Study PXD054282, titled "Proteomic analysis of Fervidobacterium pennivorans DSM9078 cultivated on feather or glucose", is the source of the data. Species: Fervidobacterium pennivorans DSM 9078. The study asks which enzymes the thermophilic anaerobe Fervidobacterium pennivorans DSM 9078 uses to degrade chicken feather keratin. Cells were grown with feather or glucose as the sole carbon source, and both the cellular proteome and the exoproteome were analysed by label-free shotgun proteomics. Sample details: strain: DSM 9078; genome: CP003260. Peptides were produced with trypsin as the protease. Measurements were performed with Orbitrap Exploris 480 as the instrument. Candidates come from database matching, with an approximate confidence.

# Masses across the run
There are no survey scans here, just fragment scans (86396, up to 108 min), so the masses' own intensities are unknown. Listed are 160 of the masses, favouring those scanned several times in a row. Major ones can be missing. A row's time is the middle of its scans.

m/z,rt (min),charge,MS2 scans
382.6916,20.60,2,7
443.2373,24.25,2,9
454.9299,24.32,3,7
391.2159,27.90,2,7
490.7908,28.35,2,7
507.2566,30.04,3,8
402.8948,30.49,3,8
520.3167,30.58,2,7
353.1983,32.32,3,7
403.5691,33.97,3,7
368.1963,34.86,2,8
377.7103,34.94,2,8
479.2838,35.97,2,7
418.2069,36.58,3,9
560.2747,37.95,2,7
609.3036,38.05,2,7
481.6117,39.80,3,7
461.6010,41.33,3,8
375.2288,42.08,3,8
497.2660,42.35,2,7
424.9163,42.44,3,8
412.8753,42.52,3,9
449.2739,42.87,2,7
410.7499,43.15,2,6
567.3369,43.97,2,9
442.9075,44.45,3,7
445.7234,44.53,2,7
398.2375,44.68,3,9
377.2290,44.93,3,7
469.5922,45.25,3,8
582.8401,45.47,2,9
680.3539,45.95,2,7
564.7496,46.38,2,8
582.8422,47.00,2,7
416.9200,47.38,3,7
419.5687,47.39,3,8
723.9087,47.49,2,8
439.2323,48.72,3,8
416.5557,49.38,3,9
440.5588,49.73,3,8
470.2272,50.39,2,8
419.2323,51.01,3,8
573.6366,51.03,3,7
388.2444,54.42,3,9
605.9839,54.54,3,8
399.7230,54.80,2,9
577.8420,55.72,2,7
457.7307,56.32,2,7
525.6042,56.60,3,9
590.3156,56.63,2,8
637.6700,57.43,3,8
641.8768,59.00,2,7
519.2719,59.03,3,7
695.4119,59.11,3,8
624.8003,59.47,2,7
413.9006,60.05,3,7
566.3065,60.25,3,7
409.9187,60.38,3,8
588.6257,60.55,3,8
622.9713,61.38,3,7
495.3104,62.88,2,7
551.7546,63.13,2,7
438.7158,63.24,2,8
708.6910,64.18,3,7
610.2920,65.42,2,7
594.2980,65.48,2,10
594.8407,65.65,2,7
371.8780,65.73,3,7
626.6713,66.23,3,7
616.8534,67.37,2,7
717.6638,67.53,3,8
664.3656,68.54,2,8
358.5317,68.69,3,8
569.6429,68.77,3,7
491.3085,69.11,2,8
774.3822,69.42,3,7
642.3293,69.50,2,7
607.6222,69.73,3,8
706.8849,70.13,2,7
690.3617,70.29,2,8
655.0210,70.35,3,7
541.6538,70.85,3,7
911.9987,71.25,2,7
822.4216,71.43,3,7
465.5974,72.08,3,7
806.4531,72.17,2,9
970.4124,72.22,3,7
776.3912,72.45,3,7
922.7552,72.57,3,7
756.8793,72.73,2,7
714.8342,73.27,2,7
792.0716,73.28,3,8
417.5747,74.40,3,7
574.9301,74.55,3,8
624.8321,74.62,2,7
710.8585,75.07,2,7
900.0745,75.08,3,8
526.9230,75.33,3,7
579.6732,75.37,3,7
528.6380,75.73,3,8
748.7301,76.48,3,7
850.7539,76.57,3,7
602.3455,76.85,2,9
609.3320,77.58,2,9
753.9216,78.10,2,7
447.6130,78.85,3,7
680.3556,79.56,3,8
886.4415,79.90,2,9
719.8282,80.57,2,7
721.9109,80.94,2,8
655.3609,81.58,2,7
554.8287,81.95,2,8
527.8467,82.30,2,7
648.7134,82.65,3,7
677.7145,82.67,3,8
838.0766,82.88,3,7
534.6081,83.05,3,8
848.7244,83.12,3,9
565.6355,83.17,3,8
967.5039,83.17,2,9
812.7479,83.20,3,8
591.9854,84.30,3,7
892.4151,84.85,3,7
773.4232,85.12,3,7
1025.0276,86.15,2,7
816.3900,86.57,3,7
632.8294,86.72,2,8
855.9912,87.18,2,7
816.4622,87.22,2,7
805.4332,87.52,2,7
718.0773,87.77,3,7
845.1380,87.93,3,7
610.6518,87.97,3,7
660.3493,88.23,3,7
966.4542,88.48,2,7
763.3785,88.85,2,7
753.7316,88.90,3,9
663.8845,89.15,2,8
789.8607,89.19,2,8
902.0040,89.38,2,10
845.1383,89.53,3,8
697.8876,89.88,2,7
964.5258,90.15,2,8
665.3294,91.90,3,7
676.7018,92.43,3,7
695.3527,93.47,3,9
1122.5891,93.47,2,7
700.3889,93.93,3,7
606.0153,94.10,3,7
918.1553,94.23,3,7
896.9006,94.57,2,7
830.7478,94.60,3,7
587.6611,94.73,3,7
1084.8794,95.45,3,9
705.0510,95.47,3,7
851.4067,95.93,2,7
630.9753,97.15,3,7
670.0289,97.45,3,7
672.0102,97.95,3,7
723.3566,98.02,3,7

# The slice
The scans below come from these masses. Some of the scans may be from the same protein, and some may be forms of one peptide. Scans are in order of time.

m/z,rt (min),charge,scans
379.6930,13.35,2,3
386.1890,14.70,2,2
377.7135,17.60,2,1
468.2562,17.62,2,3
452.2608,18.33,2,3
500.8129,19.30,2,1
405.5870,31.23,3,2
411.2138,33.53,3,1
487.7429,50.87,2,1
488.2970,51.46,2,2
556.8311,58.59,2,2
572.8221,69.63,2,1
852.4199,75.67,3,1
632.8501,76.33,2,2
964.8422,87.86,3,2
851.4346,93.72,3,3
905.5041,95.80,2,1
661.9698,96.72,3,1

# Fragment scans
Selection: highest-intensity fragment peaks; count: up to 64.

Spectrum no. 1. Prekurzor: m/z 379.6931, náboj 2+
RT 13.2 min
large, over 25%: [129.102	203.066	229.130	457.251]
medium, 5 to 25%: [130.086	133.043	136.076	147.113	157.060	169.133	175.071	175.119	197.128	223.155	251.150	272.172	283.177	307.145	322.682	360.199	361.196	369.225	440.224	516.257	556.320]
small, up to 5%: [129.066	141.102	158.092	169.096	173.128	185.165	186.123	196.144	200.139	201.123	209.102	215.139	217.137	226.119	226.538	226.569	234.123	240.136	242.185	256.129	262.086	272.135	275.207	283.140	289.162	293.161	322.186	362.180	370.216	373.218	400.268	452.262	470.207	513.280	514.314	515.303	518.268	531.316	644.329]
Peptide call: no peptide assigned

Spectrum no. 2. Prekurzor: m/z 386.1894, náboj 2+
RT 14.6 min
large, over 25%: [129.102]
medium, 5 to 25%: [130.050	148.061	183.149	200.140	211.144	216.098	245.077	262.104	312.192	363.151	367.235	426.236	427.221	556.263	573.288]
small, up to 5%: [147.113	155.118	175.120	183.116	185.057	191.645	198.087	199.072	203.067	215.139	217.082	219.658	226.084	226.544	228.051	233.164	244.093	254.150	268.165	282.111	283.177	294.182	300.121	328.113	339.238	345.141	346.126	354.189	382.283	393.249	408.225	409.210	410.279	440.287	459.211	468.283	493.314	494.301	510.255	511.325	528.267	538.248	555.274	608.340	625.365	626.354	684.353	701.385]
Peptide call: no reliable match

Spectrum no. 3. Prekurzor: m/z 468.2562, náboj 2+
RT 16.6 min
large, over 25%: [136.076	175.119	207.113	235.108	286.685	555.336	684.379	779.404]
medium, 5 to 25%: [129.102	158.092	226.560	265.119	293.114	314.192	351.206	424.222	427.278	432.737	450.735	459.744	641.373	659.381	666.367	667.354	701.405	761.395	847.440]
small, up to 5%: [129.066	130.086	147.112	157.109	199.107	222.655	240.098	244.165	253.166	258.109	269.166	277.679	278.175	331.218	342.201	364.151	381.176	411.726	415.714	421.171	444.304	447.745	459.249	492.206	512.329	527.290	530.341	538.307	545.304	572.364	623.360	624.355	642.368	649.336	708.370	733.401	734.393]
Peptide call: AYEQLRR (0.99)
Interpreted peaks:
207.113  a2
136.076  imm Y
175.119  y1
684.379  y5-NH3
235.108  b2
286.685  y4++
555.336  y4-NH3
432.737  y6++
761.395  b6
847.440  y6-NH3
351.206  y5++
701.405  y5
427.278  y3-NH3
459.744  precursor-NH3++
424.222  y6-NH3++
265.119  internal YE-CO
314.192  y2-NH3
293.114  internal YE
158.092  y1-NH3
572.364  y4
258.109  internal EQ
459.249  precursor-H2O++
527.290  internal EQLR
733.401  a6
364.151  b3
278.175  y4-NH3++
331.218  y2
240.098  internal EQ-H2O
492.206  b4
444.304  y3
421.171  internal YEQ
157.109  y1-H2O
342.201  y5-H2O++

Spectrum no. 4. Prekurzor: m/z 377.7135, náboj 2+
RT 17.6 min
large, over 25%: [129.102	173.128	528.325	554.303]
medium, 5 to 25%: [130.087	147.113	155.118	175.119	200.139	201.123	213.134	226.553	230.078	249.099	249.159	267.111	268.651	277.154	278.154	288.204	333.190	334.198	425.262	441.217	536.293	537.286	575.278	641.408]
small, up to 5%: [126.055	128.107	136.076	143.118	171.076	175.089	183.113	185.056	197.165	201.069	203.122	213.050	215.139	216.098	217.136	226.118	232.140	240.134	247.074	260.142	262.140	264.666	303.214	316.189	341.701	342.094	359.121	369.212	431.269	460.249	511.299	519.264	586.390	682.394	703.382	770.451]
Peptide call: not identified

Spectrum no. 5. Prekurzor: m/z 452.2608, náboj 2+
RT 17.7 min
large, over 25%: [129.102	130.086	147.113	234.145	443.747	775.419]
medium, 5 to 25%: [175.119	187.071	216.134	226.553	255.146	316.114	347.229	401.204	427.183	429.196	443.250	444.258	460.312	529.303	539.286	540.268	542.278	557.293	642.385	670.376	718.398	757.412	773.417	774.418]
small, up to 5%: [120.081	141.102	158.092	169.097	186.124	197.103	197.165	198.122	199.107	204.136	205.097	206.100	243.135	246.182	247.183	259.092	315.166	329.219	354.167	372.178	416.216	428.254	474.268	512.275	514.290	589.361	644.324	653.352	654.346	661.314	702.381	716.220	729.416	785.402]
Peptide call: KGEEILSK (0.99)
Interpreted peaks:
129.102  y1-H2O
775.419  y7
234.145  y2
147.113  y1
443.747  precursor-NH3++
130.086  y1-NH3
557.293  b5
347.229  y3
316.114  internal GEE
670.376  b6
216.134  y2-H2O
429.196  internal GEEI
757.412  b7
427.183  b4-NH3
642.385  a6
540.268  b5-NH3
187.071  internal GE
718.398  y6
460.312  y4
443.250  internal EILS
539.286  b5-H2O
589.361  y5
653.352  b6-NH3
186.124  b2
169.097  b2-NH3
329.219  y3-H2O
243.135  internal EI
372.178  internal EEI
729.416  a7
259.092  internal EE
315.166  b3
354.167  internal EEI-H2O

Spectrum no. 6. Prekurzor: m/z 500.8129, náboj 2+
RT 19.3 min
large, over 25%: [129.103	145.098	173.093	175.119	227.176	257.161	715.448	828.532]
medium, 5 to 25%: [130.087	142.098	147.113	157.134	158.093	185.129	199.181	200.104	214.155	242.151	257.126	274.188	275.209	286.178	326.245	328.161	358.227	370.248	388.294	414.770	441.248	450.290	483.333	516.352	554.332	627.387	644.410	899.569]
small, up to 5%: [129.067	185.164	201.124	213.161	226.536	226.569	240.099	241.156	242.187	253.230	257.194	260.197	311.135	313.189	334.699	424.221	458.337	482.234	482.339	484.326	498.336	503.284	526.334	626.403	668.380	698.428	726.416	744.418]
Peptide call: TALAQQLKK (0.99)
Interpreted peaks:
145.098  a2
173.093  b2
715.448  y6
828.532  y7
129.103  y1-H2O
414.770  y7++
147.113  y1
644.410  y5
157.134  internal AL-CO
286.178  b3
130.087  y1-NH3
275.209  y2
328.161  internal AQQ
441.248  internal LAQQ
185.129  internal AL
627.387  y5-NH3
450.290  y8++
370.248  internal QLK
388.294  y3
516.352  y4
242.151  internal QL
899.569  y8
358.227  y6++
257.126  internal QQ
214.155  internal QL-CO
200.104  internal AQ
698.428  y6-NH3
242.187  internal LK
313.189  internal LAQ
726.416  b7

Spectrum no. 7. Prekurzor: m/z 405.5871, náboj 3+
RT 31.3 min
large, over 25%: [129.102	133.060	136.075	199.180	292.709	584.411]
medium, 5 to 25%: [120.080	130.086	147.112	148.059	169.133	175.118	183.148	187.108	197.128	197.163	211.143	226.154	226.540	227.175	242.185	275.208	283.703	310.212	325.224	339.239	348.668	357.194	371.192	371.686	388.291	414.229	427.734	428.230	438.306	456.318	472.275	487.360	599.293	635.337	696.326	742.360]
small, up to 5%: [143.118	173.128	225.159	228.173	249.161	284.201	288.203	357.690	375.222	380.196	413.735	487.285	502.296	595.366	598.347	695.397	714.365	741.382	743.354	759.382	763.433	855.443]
Peptide call: no confident match

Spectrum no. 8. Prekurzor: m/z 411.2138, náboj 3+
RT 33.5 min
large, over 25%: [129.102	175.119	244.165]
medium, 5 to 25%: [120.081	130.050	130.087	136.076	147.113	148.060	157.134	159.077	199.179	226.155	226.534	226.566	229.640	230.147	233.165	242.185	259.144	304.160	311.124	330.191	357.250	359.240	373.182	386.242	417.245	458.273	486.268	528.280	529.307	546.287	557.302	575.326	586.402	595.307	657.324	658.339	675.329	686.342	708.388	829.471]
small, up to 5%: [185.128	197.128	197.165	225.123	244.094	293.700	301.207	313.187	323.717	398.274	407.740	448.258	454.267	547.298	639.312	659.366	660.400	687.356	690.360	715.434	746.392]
Peptide call: TRDIAEELER (0.99)
Interpreted peaks:
175.119  y1
486.268  b4
557.302  b5
417.245  y3
373.182  b3
546.287  y4
675.329  y5
304.160  y2
686.342  b6
529.307  a5
657.324  y5-H2O
528.280  y4-H2O
458.273  a4

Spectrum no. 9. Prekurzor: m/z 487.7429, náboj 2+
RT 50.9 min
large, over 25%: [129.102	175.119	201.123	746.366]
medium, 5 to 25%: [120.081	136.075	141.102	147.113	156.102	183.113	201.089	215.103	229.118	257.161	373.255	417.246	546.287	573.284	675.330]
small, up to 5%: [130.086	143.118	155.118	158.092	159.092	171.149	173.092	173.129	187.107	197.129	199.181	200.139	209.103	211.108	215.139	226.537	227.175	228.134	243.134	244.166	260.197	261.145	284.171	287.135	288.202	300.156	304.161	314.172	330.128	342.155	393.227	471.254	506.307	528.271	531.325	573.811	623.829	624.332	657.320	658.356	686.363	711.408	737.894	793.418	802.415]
Compared with scan 8, the neutral mass is about 257.15 Da lighter. Shared peaks include that scan's y1, y2, y3, y4 and y5. Moved by the same mass: that scan's b4 to 229.118 (b2 here), b5 to 300.156 (b3 here).
Peptide call: DIAEELER (0.99)
Interpreted peaks:
201.123  a2
746.366  y6
175.119  y1
675.330  y5
229.118  b2
546.287  y4
417.246  y3
243.134  internal EL
215.139  internal EL-CO
330.128  internal AEE
158.092  y1-NH3
657.320  y5-H2O
300.156  b3
287.135  y2-NH3
304.161  y2
211.108  b2-H2O
314.172  internal IAE
528.271  y4-H2O

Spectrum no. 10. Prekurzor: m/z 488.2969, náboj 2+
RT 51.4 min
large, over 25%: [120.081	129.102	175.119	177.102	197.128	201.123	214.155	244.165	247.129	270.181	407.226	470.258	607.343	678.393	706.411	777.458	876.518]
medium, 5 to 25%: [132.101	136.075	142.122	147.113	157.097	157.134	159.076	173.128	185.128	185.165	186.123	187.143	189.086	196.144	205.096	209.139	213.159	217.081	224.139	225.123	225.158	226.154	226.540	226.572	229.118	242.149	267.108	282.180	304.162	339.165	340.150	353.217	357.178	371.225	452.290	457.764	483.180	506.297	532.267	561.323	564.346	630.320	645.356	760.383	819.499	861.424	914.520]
Peptide call: VGLVTVYPK (0.99)
Interpreted peaks:
244.165  y2
607.343  y5
129.102  a2
876.518  y8
706.411  y6
270.181  b3
407.226  y3
157.097  b2
147.113  y1
136.075  imm Y
452.290  b5-H2O
226.154  y2-H2O
506.297  y4
819.499  y7
Looks chimeric with: GFSEEHVNYLIR, charge 3, m/z 488.58; its peaks: y1 175.119, b2 205.096, y4 564.346, y5 678.393, y6 777.458, y7 914.520

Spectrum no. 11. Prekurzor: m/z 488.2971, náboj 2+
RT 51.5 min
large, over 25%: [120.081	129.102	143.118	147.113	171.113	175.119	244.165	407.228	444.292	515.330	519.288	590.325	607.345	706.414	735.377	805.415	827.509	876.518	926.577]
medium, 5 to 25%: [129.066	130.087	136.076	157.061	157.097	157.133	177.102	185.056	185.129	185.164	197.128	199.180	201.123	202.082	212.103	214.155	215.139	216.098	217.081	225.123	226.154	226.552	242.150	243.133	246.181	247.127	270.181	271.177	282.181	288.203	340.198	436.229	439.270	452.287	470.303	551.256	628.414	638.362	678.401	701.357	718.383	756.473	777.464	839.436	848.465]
Same precursor as scan 10 and at about the same time. The peaks in common include that scan's b2, b3, y1, y2, y3, y5, y6 and y8.
Peptide call: VGLVTVYPK (0.99)
Interpreted peaks:
129.102  a2
244.165  y2
147.113  y1
607.345  y5
876.518  y8
407.228  y3
706.414  y6
136.076  imm Y
157.097  b2
270.181  b3
130.087  y1-NH3
226.154  y2-H2O
452.287  b5-H2O

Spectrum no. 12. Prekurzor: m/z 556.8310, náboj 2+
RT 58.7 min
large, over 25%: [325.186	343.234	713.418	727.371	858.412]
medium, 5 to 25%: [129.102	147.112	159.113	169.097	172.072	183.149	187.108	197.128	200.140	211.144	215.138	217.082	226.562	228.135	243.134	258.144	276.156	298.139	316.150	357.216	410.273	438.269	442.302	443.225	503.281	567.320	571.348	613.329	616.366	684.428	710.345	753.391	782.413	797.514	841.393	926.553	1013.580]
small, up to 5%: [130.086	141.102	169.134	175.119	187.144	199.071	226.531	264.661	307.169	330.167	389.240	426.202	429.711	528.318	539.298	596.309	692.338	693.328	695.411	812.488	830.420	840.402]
Peptide call: VSEIIEVPVK (0.99)
Interpreted peaks:
343.234  y3
684.428  y6
129.102  y1-H2O
147.112  y1
298.139  b3-H2O
159.113  a2
1013.580  y9
797.514  y7
169.097  b2-H2O
571.348  y5
442.302  y4
187.108  b2
316.150  b3
926.553  y8
130.086  y1-NH3
330.167  internal SEI
Looks chimeric with: KAENIGNMVPLNIEK, charge 3, m/z 557.30; its peaks: b2 200.140, y2 276.156, y3 389.240, b4 443.225, y4 503.281, b6 613.329, y5 616.366, y6 713.418, b7 727.371, y7 812.488, b8 858.412

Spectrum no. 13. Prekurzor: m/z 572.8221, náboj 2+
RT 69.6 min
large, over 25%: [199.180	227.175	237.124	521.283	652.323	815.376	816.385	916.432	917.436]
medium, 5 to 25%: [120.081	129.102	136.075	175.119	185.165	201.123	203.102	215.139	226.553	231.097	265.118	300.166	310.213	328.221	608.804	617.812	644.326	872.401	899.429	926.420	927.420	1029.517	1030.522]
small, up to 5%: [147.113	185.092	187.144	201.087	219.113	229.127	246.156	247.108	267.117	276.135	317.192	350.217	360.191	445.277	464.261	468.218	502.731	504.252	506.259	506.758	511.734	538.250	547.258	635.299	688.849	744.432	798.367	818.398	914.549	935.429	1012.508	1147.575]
Peptide call: TEVAINWALK (0.90)
Interpreted peaks:
231.097  b2
203.102  a2
129.102  y1-H2O
914.549  y8
147.113  y1
744.432  y6
Looks chimeric with: ILTYMGFAAR, charge 2, m/z 571.80; its peaks: y1 175.119, b2 227.175, y2 246.156, y3 317.192, b3 328.221, y4 464.261, y5 521.283, y6 652.323, y8 916.432, y9 1029.517

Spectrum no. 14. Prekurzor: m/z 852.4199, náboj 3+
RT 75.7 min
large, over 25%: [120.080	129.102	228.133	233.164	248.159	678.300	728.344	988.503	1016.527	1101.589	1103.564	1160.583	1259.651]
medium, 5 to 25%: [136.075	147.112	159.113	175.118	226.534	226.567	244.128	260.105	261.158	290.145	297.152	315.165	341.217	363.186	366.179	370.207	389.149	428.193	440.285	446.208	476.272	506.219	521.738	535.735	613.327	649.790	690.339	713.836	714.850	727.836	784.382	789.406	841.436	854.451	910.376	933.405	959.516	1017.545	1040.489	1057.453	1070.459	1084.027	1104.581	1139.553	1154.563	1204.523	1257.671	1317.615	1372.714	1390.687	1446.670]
Peptide call: IFQHEYDHLDGVLFIDHLDTK (0.99)
Interpreted peaks:
120.080  imm F
678.300  b11++
988.503  y8
129.102  y1-H2O
1101.589  y9
728.344  y6
248.159  y2
233.164  a2
535.735  b8++
613.327  y5
933.405  b7
841.436  y7
1372.714  y12
727.836  b12++
649.790  b10++
261.158  b2
136.075  imm Y
147.112  y1
1257.671  y11
1084.027  y18++
476.272  y4
1070.459  b8
784.382  b13++
363.186  y3
1040.489  b17++
1154.563  b19++
Looks chimeric with: SVGAMVGSGGIVAITDDR, charge 2, m/z 852.93; its peaks: y1 175.118, b3 244.128, y2 290.145, b4 315.165, b5 446.208, y4 506.219, y6 690.339, y7 789.406, y9 959.516, y10 1016.527, y11 1103.564, y12 1160.583, y13 1259.651, y14 1390.687

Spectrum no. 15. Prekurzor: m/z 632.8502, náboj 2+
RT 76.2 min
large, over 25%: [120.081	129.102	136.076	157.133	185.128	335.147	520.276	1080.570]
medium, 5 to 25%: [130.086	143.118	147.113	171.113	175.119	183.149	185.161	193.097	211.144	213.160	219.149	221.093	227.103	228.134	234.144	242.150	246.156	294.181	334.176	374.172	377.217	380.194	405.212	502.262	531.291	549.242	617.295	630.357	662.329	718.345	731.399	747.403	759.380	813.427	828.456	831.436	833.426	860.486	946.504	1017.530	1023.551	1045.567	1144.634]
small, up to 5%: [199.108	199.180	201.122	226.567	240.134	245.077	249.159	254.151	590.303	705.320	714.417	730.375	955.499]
Peptide call: AIGYLLNPEFK (0.99)
Interpreted peaks:
157.133  a2
120.081  imm F
520.276  y4
1080.570  y9
129.102  y1-H2O
185.128  b2
136.076  imm Y
747.403  y6
860.486  y7
294.181  y2
502.262  y4-H2O
242.150  b3
334.176  internal IGY
193.097  internal GY-CO
147.113  y1
143.118  internal IG-CO
171.113  internal IG
405.212  b4
377.217  a4
227.103  internal PE
221.093  internal GY
374.172  internal PEF
130.086  y1-NH3
1023.551  y8
228.134  internal LN
617.295  y5-NH3
730.375  y6-NH3
199.108  internal PE-CO

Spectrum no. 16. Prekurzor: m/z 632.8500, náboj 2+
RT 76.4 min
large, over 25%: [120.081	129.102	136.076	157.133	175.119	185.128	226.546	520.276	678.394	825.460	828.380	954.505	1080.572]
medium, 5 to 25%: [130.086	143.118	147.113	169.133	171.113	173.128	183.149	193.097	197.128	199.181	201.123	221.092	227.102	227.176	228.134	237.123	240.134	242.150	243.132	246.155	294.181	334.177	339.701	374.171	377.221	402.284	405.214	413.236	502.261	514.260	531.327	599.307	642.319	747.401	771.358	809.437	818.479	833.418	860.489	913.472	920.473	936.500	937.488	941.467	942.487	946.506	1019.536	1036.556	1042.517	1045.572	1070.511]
Same precursor as scan 15 and at about the same time. Shared peaks include that scan's b3, b4, y1, y2, y4, y6, y7 and y9.
Peptide call: AIGYLLNPEFK (0.99)
Interpreted peaks:
120.081  imm F
157.133  a2
129.102  y1-H2O
520.276  y4
136.076  imm Y
1080.572  y9
185.128  b2
747.401  y6
860.489  y7
147.113  y1
199.181  internal LL-CO
294.181  y2
242.150  b3
334.177  internal IGY
130.086  y1-NH3
143.118  internal IG-CO
193.097  internal GY-CO
171.113  internal IG
227.176  internal LL
502.261  y4-H2O
227.102  internal PE
221.092  internal GY
374.171  internal PEF
377.221  a4
228.134  internal LN
405.214  b4

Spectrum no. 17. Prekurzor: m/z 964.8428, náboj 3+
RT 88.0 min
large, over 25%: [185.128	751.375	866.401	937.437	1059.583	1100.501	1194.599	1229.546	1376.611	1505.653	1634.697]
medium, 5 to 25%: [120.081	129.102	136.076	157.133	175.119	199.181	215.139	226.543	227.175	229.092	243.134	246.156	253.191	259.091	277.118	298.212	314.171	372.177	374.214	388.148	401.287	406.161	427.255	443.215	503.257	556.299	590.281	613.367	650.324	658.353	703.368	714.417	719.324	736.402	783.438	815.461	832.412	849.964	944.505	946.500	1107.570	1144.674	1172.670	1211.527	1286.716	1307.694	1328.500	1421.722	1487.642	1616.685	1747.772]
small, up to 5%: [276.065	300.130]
Peptide call: IARVEVDYLINNANLSYETTPDIIR (0.99)
Interpreted peaks:
1194.599  y10
185.128  b2
1059.583  b9
1107.570  y9
1172.670  b10
944.505  y8
946.500  b8
175.119  y1
613.367  y5
157.133  a2
815.461  y7
136.076  imm Y
783.438  b7
1421.722  y12
443.215  internal VEVD
736.402  b13++
1307.694  y11
714.417  y6
401.287  y3
1286.716  b11
1144.674  a10
849.964  b15++
300.130  internal NNA

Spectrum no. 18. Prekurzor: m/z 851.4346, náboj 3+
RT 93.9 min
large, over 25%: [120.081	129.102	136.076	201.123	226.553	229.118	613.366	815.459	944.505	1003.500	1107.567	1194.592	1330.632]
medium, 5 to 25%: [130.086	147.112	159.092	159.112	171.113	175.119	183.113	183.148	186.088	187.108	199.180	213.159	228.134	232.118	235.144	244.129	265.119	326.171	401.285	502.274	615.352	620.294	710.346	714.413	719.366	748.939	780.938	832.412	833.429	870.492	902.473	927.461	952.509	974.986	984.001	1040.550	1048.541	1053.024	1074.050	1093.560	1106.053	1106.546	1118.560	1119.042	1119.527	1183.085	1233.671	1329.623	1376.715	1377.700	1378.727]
Relative to scan 17, the neutral mass is about 340.22 Da lighter. Recurring here: that scan's y1, y3, y5, y6, y7, y8, y9 and y10. Moved by the same mass: scan 17's b9 to 719.366 (b6 here).
Peptide call: VEVDYLINNANLSYETTPDIIR (0.90)
Interpreted peaks:
136.076  imm Y
229.118  b2
201.123  a2
613.366  y5
815.459  y7
1194.592  y10
944.505  y8
1107.567  y9
175.119  y1
326.171  internal PDI
714.413  y6
719.366  b6
401.285  y3

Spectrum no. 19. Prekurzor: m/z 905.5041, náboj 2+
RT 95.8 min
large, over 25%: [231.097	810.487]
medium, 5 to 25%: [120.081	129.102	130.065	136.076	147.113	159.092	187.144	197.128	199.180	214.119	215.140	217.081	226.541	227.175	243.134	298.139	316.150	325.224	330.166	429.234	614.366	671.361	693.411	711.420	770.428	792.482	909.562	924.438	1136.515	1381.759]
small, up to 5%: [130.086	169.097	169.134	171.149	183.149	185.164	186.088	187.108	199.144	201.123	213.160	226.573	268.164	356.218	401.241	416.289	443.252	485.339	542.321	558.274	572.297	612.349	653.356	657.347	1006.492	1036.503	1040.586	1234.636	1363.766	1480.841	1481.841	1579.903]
Compared with scan 12, the neutral mass is about 697.35 Da heavier. Recurring here: that scan's b2 and b3. Shifted by that mass: that scan's y3 to 1040.586 (y9 here).
Peptide call: VSEIIEVPVKWTVVPD (0.99)
Interpreted peaks:
231.097  y2
330.166  y3
711.420  internal PVKWTV
159.092  imm W
671.361  b6
429.234  b4
316.150  b3
298.139  b3-H2O
770.428  b7
325.224  internal PVK
199.180  internal II-CO
227.175  internal II
215.140  internal EI-CO
243.134  internal EI
217.081  internal SE
197.128  internal VP
171.149  internal VV-CO
1481.841  b13 isotope
1480.841  b13
401.241  a4
1040.586  y9
653.356  b6-H2O
612.349  internal PVKWT
1363.766  b12-H2O
443.252  internal SEII
201.123  internal TV
1579.903  b14
187.108  b2
542.321  b5
356.218  internal EII
199.144  internal VV
169.097  b2-H2O
169.134  internal VP-CO

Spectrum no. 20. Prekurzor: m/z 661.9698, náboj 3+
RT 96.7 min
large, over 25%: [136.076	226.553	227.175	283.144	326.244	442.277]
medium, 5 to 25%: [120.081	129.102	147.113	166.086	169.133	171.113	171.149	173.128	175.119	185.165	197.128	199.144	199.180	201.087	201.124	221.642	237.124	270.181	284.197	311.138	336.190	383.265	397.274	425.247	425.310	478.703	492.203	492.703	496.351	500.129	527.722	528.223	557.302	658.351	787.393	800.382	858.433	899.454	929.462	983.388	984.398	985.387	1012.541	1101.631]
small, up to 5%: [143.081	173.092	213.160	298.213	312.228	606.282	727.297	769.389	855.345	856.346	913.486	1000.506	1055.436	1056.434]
Peptide call: unassigned

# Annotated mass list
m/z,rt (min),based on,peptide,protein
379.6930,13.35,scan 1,not assigned,-
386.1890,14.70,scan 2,not assigned,-
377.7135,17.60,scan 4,not assigned,-
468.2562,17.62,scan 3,AYEQLRR,Cobalamin biosynthesis protein CobQ (H9UAE5)
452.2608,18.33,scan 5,KGEEILSK,Cobalamin biosynthesis protein CobQ (H9UAE5)
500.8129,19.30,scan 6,TALAQQLKK,def
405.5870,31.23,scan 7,not assigned,-
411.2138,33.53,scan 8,TRDIAEELER,Cobalamin biosynthesis protein CobQ (H9UAE5)
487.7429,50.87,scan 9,DIAEELER,Cobalamin biosynthesis protein CobQ (H9UAE5)
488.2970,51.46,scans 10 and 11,VGLVTVYPK,Cobalamin biosynthesis protein CobQ (H9UAE5)
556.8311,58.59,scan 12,VSEIIEVPVK,Cobalamin biosynthesis protein CobQ (H9UAE5)
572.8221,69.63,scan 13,TEVAINWALK,Cobalamin biosynthesis protein CobQ (H9UAE5)
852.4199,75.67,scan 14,IFQHEYDHLDGVLFIDHLDTK,def
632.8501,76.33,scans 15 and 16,AIGYLLNPEFK,Cobalamin biosynthesis protein CobQ (H9UAE5)
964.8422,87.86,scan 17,IARVEVDYLINNANLSYETTPDIIR,Cobalamin biosynthesis protein CobQ (H9UAE5)
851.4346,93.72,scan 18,VEVDYLINNANLSYETTPDIIR,Cobalamin biosynthesis protein CobQ (H9UAE5)
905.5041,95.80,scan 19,VSEIIEVPVKWTVVPD,Cobalamin biosynthesis protein CobQ (H9UAE5)
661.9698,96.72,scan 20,not assigned,-

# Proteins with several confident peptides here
- Scans 3, 5, 8, 9, 10, 11, 12, 13, 15, 16, 17, 18 and 19: 11 peptides of Cobalamin biosynthesis protein CobQ (Ferpe_0347, H9UAE5). These scans cover residues 16-25, 47-65, 80-90 and 137-192 of its 214 residues.
- Scans 6 and 14: 2 peptides of Peptide deformylase (def, A0A7V4KCR9). These scans cover residues 132-152 and 155-163 of its 174 residues.